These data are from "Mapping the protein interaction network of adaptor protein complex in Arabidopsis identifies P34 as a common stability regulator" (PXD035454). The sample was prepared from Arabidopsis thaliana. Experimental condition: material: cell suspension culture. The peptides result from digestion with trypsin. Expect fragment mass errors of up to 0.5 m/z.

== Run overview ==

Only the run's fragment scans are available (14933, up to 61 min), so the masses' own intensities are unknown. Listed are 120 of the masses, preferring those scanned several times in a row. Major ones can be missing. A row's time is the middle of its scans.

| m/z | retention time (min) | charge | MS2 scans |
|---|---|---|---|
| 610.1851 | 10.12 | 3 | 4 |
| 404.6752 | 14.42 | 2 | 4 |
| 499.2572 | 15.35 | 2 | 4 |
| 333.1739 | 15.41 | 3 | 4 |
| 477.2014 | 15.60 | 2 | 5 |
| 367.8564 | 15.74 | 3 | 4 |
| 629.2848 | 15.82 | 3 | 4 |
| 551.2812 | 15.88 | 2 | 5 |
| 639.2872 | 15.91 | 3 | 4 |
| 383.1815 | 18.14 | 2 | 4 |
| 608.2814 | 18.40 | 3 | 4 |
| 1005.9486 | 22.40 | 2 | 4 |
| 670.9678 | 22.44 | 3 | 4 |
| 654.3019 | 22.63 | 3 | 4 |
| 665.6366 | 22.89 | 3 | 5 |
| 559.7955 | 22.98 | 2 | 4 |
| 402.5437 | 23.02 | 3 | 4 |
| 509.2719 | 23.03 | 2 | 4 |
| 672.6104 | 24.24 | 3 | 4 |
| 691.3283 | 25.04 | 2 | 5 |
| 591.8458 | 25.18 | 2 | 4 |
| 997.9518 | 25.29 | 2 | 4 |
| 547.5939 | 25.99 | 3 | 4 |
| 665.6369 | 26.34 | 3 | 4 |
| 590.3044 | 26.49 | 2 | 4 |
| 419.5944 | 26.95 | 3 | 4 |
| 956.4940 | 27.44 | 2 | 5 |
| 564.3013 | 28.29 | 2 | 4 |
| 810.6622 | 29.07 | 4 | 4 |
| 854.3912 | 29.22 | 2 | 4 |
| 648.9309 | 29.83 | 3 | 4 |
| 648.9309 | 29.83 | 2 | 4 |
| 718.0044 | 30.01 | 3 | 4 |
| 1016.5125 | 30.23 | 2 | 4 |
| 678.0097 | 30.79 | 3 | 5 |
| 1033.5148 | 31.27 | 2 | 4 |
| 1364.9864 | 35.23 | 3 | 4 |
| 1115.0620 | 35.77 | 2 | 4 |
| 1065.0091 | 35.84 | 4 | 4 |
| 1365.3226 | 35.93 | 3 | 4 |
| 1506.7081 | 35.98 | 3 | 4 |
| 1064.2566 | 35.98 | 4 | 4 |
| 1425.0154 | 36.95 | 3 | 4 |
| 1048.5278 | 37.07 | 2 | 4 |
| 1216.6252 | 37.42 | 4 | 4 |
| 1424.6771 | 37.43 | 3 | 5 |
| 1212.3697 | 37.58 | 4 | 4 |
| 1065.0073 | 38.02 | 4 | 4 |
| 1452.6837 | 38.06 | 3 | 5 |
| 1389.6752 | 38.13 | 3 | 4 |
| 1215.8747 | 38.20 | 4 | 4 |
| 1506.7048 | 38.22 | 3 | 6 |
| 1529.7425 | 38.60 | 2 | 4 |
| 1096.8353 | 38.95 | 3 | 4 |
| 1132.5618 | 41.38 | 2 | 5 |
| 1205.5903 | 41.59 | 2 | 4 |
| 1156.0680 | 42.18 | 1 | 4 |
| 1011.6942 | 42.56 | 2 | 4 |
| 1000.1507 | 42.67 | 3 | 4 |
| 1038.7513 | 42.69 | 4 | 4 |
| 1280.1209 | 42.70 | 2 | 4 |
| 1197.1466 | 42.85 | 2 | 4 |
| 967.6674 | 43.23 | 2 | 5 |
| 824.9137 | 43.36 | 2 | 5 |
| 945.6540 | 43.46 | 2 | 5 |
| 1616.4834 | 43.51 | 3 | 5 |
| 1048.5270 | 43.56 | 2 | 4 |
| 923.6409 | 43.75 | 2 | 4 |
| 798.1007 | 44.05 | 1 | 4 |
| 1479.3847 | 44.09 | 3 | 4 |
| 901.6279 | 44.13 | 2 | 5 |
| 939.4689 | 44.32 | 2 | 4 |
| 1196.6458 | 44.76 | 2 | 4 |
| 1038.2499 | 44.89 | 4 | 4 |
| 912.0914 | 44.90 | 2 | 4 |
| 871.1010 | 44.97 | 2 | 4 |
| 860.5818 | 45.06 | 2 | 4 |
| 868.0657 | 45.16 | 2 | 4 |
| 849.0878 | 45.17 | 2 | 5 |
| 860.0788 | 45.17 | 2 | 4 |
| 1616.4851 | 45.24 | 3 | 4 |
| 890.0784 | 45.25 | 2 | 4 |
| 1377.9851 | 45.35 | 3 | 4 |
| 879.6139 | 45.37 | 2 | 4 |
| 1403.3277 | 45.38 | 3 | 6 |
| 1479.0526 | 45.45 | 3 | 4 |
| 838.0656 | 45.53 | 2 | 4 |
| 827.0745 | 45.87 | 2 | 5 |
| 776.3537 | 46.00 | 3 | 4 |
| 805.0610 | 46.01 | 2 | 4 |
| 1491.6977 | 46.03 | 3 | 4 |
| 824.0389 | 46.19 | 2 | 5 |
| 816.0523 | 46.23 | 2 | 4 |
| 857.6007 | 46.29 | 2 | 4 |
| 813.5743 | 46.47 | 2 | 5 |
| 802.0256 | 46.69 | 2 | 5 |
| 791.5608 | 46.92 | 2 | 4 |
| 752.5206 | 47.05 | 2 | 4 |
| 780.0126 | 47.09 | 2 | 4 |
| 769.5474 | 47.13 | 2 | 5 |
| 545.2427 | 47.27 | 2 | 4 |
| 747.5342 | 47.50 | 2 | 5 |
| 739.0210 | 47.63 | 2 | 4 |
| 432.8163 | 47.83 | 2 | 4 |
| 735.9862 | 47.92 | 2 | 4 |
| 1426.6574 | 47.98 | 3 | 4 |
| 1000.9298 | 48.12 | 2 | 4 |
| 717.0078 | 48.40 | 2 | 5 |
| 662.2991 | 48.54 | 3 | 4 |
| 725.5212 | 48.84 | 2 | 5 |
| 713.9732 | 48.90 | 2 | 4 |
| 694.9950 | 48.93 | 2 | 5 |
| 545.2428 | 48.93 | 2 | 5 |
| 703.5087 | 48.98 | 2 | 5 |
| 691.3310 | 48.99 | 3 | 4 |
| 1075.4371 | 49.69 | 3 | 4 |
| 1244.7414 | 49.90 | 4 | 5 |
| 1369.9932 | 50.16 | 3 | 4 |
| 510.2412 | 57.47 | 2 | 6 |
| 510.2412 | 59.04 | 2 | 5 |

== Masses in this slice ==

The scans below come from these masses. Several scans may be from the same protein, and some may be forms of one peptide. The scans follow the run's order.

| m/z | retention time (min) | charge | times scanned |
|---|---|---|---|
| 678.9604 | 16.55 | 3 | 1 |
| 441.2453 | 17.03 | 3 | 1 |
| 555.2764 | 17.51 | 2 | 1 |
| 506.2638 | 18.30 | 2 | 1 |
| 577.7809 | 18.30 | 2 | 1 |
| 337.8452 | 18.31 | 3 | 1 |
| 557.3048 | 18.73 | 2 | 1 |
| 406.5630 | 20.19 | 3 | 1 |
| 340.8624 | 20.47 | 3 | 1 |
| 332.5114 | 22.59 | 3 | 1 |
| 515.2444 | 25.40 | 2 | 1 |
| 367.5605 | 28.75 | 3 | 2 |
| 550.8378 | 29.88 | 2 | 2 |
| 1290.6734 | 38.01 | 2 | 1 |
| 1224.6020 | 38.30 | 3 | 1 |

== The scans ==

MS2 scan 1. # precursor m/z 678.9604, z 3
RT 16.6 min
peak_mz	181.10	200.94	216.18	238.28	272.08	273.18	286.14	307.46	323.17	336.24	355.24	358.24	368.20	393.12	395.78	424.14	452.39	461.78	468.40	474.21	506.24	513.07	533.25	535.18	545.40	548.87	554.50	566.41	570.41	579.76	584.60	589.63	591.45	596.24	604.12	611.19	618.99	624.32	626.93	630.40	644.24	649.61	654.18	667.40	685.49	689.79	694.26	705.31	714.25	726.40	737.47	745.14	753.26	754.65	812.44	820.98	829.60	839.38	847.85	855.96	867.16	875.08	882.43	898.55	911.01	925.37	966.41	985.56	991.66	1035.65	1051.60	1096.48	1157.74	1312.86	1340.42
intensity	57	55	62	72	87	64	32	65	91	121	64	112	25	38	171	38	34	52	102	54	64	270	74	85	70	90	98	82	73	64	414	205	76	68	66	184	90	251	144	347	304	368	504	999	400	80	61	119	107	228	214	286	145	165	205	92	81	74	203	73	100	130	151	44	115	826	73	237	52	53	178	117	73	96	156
Labelled peaks: none
Possible sequences: no confident match

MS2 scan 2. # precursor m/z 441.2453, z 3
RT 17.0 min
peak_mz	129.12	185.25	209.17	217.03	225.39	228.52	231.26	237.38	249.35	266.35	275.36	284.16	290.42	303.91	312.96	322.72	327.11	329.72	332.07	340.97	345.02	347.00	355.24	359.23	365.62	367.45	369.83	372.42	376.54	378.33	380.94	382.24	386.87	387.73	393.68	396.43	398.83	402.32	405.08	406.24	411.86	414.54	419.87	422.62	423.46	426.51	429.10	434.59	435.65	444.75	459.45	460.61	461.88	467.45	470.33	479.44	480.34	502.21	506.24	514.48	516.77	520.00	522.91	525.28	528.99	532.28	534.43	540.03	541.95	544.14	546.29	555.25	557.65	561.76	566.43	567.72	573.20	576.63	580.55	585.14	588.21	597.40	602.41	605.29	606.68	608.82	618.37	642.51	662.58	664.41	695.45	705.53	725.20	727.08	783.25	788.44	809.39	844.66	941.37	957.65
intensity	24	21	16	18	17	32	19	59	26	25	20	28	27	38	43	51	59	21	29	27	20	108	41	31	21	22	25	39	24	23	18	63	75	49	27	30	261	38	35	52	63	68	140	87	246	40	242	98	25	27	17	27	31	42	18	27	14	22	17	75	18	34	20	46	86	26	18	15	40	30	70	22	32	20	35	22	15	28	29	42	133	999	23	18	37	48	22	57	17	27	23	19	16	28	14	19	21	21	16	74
Labelled peaks: y4 at 514.48 | y5 at 642.51 | y7 at 844.66 | y7²⁺ at 422.62 | y8 at 957.65 | y9²⁺ at 528.99 | y10²⁺ at 597.40 | y10³⁺ at 398.83 | b9³⁺ or y9-H2O³⁺ at 347.00 | b10²⁺ or y10-H2O²⁺ at 588.21
Possible sequences: {"KHVITTQTEHK": "99%"}
Source protein: Cysteine desulfurase, mitochondrial (NIFS1, O49543)

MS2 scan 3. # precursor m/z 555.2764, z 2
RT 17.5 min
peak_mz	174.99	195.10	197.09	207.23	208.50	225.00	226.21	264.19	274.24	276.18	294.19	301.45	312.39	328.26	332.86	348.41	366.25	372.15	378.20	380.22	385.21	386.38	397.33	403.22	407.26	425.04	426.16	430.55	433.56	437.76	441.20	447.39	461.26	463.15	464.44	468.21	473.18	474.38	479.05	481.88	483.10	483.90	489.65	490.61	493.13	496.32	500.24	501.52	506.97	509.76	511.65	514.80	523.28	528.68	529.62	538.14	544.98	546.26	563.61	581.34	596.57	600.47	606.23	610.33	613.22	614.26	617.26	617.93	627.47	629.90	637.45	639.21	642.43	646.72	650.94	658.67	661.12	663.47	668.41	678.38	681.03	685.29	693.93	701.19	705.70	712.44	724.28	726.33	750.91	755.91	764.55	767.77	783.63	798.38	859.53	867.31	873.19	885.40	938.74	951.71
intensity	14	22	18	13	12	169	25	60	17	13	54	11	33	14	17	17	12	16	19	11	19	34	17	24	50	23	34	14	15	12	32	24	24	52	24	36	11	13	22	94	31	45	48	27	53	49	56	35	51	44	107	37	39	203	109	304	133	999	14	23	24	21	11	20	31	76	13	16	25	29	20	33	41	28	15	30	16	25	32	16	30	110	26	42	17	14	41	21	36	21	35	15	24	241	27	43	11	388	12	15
Labelled peaks: y4 at 500.24 | y5 at 614.26 | y6 at 685.29 | y7 at 798.38 | y8 at 885.40 | y9²⁺ at 511.65 | b2 at 225.00 | b5 at 496.32 | b7 at 724.28 | y8-H2O at 867.31 | b4-H2O at 407.26 | precursor-H2O²⁺ at 546.26
Possible sequences: {"SHSLANNPNR": "99%"}
Source protein: Zinc finger CCCH domain-containing protein 56 (At5g12850, Q9LXV4)

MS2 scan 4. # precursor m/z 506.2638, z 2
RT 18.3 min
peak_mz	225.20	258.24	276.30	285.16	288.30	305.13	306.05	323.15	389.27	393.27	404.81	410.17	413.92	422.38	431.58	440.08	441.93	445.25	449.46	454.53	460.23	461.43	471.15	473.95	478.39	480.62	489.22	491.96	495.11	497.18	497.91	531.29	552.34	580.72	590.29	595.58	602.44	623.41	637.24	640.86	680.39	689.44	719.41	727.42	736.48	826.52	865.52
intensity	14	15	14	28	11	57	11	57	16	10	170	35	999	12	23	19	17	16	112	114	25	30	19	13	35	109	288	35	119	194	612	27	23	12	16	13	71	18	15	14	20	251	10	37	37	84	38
Labelled peaks: y4 at 460.23 | b4 at 552.34 | precursor-H2O²⁺ at 497.18
Possible sequences: {"KFM[+15.9949]EIAEK": "25%", "QFLSM[+15.9949]IEK": "20%", "QFLSLM[+15.9949]EK": "10%", "something else": "45%"}
Different peptides fit this precursor.

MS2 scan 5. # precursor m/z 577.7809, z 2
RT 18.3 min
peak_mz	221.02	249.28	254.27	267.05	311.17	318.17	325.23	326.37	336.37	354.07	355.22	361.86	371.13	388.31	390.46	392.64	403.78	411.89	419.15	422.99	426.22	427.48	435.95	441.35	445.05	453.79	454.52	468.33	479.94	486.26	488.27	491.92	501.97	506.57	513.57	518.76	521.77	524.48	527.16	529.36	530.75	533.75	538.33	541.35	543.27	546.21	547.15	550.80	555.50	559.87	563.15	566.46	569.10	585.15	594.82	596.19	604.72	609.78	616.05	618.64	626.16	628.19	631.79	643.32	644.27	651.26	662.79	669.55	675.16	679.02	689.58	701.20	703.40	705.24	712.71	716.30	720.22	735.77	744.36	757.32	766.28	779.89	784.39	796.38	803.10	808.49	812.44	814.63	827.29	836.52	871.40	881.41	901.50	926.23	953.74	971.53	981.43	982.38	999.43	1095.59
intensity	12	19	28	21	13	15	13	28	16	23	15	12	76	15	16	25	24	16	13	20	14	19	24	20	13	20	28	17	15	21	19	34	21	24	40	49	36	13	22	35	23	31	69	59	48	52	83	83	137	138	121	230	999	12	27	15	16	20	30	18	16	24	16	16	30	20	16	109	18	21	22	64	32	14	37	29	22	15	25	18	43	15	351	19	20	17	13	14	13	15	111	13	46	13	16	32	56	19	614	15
Labelled peaks: y3 at 371.13 | y4 at 486.26 | y6 at 701.20 | y8 at 901.50 | b2 at 254.27 | b5 at 541.35 | b6 at 669.55 | b7 at 784.39 | b8 at 871.40 | b9 at 999.43 | y2-NH3 at 267.05 | y3-NH3 at 354.07 | b6-H2O at 651.26 | b7-H2O at 766.28 | precursor-H2O²⁺ at 569.10
Possible sequences: {"RPSISQDSQH": "99%"}
Source protein: NOT2/NOT3/NOT5 C-terminal domain-containing protein (AN1_LOCUS836, A0A654EIE3)

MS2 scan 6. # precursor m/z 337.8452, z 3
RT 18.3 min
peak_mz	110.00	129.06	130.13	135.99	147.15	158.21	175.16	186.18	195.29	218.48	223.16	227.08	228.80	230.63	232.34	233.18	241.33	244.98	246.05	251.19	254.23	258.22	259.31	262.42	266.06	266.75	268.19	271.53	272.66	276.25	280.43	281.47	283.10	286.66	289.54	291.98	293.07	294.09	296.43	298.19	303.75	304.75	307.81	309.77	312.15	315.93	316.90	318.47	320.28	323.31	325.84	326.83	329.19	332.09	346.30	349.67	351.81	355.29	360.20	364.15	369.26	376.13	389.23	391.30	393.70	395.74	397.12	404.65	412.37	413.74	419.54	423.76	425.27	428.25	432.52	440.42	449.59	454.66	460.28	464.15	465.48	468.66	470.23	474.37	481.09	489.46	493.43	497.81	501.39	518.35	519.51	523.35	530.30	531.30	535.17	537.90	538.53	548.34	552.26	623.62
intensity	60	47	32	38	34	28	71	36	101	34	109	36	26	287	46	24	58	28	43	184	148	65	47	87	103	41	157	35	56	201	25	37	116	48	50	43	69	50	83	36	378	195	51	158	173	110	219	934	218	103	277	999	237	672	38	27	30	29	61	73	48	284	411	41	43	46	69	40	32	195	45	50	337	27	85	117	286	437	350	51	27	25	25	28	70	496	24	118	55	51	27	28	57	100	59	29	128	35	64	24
Labelled peaks: y1 at 147.15 | y4 at 460.28 | y4²⁺ at 230.63 | b4 at 552.26 | y3-H2O at 329.19 | y2 or b2 at 276.25 | precursor-H2O³⁺ at 332.09
Possible sequences: {"KFM[+15.9949]EIAEK": "60%", "something else": "40%"}

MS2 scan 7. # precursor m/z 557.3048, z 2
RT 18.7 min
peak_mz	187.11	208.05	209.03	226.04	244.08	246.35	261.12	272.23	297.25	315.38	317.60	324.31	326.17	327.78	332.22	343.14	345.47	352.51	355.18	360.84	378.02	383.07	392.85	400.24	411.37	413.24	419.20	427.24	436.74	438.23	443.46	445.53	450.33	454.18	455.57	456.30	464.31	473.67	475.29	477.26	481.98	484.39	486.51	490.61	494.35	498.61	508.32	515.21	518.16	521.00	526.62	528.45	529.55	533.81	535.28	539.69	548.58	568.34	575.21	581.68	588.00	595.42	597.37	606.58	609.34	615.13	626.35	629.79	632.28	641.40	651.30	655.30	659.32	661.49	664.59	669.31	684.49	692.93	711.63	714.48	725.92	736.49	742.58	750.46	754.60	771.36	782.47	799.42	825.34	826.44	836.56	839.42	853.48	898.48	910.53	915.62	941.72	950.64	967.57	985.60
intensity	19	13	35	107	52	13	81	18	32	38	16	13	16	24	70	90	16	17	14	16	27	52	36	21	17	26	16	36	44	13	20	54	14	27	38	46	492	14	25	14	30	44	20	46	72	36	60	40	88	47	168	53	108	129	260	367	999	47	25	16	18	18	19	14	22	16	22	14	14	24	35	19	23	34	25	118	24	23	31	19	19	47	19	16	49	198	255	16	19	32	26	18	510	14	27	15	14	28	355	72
Labelled peaks: y2 at 261.12 | y3 at 332.22 | y7 at 771.36 | y8²⁺ at 464.31 | b3 at 343.14 | b5 at 568.34 | b6 at 669.31 | b7 at 782.47 | b8 at 853.48 | b9 at 967.57 | y8-NH3 at 910.53 | b6-H2O at 651.30 | b8-NH3 at 836.56 | precursor-H2O²⁺ at 548.58
Possible sequences: {"ADRPQTLANK": "99%"}
Source protein: Is a member of the PF|00364 Biotin-requiring enzymes family (BLP1, Q8VZ68)

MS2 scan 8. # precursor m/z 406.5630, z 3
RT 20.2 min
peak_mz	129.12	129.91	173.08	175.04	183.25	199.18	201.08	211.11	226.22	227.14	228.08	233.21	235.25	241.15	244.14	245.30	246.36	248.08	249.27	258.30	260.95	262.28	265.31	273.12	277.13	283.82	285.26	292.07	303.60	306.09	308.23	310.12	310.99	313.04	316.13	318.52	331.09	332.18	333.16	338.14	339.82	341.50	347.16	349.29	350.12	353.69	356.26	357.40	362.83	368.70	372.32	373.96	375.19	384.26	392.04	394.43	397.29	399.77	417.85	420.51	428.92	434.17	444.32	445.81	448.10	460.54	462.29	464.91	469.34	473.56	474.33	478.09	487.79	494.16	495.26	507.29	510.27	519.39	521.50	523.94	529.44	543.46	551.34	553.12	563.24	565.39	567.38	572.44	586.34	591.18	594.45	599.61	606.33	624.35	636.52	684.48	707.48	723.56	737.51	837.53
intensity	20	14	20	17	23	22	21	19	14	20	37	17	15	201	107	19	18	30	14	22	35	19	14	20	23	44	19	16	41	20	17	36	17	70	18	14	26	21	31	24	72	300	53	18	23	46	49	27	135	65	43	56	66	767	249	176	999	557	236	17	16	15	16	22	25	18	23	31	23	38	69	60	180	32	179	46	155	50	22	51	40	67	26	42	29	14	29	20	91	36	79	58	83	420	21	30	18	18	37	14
Labelled peaks: y2 at 244.14 | y4 at 495.26 | y5 at 624.35 | y6 at 737.51 | y7²⁺ at 417.85 | y8²⁺ at 474.33 | b4 at 384.26 | b5²⁺ at 241.15 | b6 at 594.45 | b9²⁺ at 487.79 | y5-H2O at 606.33
Possible sequences: {"RGGIPIENHPK": "99%"}
Source protein: Mal d 1-associated protein (At2g35900, Q9SJ60)

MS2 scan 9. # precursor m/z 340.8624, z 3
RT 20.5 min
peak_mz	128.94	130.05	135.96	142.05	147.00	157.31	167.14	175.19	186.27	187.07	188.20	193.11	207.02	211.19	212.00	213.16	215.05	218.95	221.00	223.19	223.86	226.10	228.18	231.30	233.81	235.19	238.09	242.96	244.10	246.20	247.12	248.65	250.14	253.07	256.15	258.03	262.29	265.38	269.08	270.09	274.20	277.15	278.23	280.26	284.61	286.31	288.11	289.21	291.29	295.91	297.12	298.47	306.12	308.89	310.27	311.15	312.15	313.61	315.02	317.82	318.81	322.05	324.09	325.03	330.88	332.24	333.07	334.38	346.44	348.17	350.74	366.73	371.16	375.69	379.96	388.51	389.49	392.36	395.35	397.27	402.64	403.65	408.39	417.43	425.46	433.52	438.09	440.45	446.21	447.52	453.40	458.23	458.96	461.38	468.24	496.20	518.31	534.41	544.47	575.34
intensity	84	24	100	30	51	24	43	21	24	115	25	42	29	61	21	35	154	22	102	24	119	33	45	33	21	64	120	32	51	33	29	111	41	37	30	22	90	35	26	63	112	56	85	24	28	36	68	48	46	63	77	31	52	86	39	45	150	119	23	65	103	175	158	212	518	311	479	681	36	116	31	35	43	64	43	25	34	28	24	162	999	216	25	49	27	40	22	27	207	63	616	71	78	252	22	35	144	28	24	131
Labelled peaks: y2 at 333.07 | y3 at 446.21 | y3²⁺ at 223.86 | b2 at 334.38 | b4 at 575.34
Possible sequences: {"WFLQLWK": "45%", "something else": "55%"}
Source protein: Autophagy-related protein 2 (ATG2, F8S296), if the peptide is right

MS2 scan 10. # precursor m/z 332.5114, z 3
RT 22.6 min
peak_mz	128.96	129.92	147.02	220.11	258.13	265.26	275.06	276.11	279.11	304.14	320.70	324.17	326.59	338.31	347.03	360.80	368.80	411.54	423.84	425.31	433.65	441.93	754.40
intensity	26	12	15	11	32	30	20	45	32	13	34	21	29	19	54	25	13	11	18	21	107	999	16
Labelled peaks: y2 at 276.11 | y5 at 754.40 | b4²⁺ at 279.11 | b5²⁺ at 360.80 | y1-H2O at 128.96 | y2-H2O at 258.13 | precursor-H2O³⁺ at 326.59
Possible sequences: {"KLEWYEK": "90%"}

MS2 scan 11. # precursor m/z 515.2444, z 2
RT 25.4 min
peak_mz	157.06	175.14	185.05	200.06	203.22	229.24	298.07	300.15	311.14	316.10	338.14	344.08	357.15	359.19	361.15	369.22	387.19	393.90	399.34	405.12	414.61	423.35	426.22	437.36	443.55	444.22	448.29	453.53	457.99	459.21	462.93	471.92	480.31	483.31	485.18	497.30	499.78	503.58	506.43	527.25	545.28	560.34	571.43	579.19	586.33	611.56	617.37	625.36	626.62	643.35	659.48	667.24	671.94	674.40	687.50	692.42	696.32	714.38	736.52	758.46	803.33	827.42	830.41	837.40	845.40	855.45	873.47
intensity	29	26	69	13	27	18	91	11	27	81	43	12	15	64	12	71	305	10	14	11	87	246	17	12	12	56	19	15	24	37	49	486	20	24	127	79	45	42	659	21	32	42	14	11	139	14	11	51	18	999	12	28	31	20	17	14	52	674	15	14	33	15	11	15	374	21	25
Labelled peaks: y1 at 175.14 | y2 at 338.14 | y3 at 485.18 | y4 at 586.33 | y5 at 643.35 | y6 at 714.38 | y7 at 845.40 | y7²⁺ at 423.35 | y8²⁺ at 471.92 | b2 at 185.05 | b3 at 316.10 | b4 at 387.19 | b5 at 444.22 | b6 at 545.28 | b8 at 855.45 | y5-H2O at 625.36 | y6-H2O at 696.32 | b3-H2O at 298.07 | b4-H2O at 369.22 | b6-H2O at 527.25 | a4 at 359.19 | y7-H2O²⁺ or y7-NH3²⁺ at 414.61 | precursor-H2O²⁺ at 506.43
Possible sequences: {"SPMAGTFYR": "99%"}
Source protein: Biotin carboxyl carrier protein of acetyl-CoA carboxylase 1, chloroplastic (BCCP1, Q42533) (or a close relative)

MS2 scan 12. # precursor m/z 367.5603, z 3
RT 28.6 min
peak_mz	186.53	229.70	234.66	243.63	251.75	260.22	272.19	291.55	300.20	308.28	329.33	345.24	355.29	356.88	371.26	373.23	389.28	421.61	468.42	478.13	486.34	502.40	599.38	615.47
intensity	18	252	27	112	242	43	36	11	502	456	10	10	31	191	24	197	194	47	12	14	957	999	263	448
Labelled peaks: y3 at 389.28 | y4 at 502.40 | y4²⁺ at 251.75 | y5 at 615.47 | y5²⁺ at 308.28 | y6²⁺ at 373.23 | b4 at 486.34 | b4²⁺ at 243.63 | b5 at 599.38 | b5²⁺ at 300.20 | b6²⁺ at 356.88 | y3-H2O at 371.26 | b4-H2O²⁺ at 234.66
Possible sequences: {"LKDEIITLR": "98%"}
Source protein: Frigida-like protein (C24_LOCUS23331, A0A5S9Y7K1)

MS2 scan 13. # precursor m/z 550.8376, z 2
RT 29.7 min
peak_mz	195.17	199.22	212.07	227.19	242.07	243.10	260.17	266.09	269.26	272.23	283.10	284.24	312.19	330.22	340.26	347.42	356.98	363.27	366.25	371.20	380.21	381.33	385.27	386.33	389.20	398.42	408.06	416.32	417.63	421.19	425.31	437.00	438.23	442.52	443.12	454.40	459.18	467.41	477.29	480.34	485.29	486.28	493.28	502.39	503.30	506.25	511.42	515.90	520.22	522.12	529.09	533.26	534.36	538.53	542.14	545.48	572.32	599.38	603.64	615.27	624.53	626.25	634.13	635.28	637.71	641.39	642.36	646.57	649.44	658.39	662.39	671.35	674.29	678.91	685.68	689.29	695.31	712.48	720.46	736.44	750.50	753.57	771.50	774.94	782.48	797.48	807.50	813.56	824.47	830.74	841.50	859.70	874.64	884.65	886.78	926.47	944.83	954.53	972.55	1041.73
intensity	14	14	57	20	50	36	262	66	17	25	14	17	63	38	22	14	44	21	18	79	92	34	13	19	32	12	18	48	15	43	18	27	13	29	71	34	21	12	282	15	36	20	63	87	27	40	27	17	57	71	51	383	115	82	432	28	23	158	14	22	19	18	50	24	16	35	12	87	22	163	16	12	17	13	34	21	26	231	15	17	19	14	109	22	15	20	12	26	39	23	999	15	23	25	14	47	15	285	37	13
The same neutral mass as scan 12, at another charge. The peaks in common include scan 12's b5, y3 and y4.
Labelled peaks: y3 at 389.20 | y4 at 502.39 | b5 at 599.38 | b6 at 712.48 | b7 at 813.56 | b8 at 926.47 | y3-H2O at 371.20 | y7-H2O at 841.50 | b3-NH3 at 340.26 | precursor-H2O²⁺ at 542.14 | y4 iso1 at 503.30
Possible sequences: {"LKDEIITLR": "85%", "ILRSEIEIK": "5%"}
Different peptides fit this precursor.
Source protein: Frigida-like protein (C24_LOCUS23331, A0A5S9Y7K1)

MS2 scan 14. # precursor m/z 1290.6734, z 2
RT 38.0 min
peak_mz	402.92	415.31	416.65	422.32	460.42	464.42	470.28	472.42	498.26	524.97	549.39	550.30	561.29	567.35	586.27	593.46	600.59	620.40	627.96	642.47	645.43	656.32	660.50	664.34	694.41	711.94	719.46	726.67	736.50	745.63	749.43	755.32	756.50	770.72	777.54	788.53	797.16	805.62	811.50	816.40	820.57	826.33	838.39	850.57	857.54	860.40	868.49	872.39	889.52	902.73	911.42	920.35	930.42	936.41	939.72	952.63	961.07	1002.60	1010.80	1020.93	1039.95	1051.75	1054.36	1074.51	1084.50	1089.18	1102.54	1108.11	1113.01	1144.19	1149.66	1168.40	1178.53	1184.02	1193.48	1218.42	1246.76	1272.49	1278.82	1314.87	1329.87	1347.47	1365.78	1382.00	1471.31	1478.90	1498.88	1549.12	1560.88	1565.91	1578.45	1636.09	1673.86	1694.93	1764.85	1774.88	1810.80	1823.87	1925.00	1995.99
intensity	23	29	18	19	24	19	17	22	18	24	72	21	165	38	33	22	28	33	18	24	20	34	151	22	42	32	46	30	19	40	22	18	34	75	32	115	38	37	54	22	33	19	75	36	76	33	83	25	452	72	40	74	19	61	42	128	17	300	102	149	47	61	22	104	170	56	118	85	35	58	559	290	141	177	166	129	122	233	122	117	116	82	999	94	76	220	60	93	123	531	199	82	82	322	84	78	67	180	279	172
Labelled peaks: y4 at 460.42 | y5 at 561.29 | y6 at 660.50 | y7 at 788.53 | y8 at 889.52 | y9 at 1002.60 | y10 at 1149.66 | y11 at 1278.82 | y12 at 1365.78 | y13 at 1478.90 | y14 at 1565.91 | y15 at 1694.93 | y16 at 1823.87 | y17 at 1925.00 | y18 at 1995.99 | y21²⁺ at 1168.40 | b7 at 656.32 | b11 at 1102.54 | y6-H2O at 642.47 | b6-H2O at 567.35 | b9-H2O at 868.49 | b11-H2O at 1084.50 | b16-H2O at 1673.86 | b17-H2O at 1774.88 | a11 at 1074.51 | a17 at 1764.85
Possible sequences: {"ASSPELATEESISEFLTQVTTLVK": "99%"}
Source protein: Biotin carboxyl carrier protein of acetyl-CoA carboxylase 1, chloroplastic (BCCP1, Q42533)

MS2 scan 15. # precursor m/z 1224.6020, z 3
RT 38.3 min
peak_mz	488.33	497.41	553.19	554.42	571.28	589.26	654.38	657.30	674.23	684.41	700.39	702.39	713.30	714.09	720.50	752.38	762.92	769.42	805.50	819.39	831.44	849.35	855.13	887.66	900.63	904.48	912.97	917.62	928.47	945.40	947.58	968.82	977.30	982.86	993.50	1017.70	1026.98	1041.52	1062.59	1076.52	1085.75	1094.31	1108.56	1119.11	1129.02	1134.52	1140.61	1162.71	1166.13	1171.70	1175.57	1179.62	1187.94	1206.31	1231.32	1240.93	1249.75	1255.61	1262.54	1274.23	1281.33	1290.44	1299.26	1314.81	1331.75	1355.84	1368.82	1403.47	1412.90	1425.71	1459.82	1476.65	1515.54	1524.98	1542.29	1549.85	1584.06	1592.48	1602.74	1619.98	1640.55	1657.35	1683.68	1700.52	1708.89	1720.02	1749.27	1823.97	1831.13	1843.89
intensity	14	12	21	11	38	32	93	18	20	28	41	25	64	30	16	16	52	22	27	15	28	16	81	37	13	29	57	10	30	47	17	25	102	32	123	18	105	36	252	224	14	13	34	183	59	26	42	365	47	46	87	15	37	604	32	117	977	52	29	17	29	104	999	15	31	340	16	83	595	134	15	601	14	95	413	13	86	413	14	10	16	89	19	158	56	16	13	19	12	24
Labelled peaks: y5 at 654.38 | y6 at 769.42 | y8 at 993.50 | y9 at 1108.56 | y10 at 1255.61 | y12 at 1425.71 | y12²⁺ at 713.30 | y13²⁺ at 762.92 | y15 at 1708.89 | y15²⁺ at 855.13 | y17²⁺ at 977.30 | y18²⁺ at 1026.98 | y27²⁺ at 1476.65 | y28²⁺ at 1542.29 | y29²⁺ at 1592.48 | y30²⁺ at 1657.35 | b6 at 589.26 | b10 at 1076.52 | b11 at 1175.57 | b12 at 1262.54 | y26-H2O²⁺ at 1403.47 | y29-H2O²⁺ at 1584.06 | b6-H2O at 571.28 | b8-H2O at 831.44 | b9-H2O at 945.40
Possible sequences: {"SAISETMENLVSSSLAVEDALVGLFDHSDHTLQR": "99%"}
Source protein: Acetyl-CoA carboxylase 2 (ACC2, F4I1L3)

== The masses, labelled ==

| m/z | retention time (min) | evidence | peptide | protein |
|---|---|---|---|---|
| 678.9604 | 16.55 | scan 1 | unknown | - |
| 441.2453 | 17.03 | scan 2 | KHVITTQTEHK | NIFS1 |
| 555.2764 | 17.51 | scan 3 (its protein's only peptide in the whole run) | SHSLANNPNR | At5g12850 (rests on one peptide) |
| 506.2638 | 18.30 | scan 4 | KFM[+15.9949]EIAEK (only a guess) | - |
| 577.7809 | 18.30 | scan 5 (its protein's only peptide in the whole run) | RPSISQDSQH | NOT2/NOT3/NOT5 C-terminal domain-containing protein (A0A654EIE3) (rests on one peptide) |
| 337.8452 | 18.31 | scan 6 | KFM[+15.9949]EIAEK (uncertain) | - |
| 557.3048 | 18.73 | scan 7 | ADRPQTLANK | BLP1 |
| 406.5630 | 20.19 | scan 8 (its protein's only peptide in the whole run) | RGGIPIENHPK | Mal d 1-associated protein (Q9SJ60) (rests on one peptide) |
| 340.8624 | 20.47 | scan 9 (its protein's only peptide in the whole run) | WFLQLWK (only a guess) | ATG2, if the peptide is right (rests on one peptide) |
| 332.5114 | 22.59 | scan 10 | KLEWYEK | - |
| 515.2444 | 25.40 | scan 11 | SPMAGTFYR | BCCP1 (or a close relative) |
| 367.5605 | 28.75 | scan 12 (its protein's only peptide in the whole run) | LKDEIITLR | Frigida-like protein (A0A5S9Y7K1) (rests on one peptide) |
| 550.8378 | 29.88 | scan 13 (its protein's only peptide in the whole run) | LKDEIITLR | Frigida-like protein (A0A5S9Y7K1) (rests on one peptide) |
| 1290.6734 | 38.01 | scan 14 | ASSPELATEESISEFLTQVTTLVK | BCCP1 |
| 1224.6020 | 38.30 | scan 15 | SAISETMENLVSSSLAVEDALVGLFDHSDHTLQR | ACC2 |

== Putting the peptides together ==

- Scans 11 and 14: 2 peptides of Biotin carboxyl carrier protein of acetyl-CoA carboxylase 1, chloroplastic (BCCP1, Q42533). These scans cover residues 97-120 and 208-216 of its 280 residues. 1 of the peptides could also come from a close relative.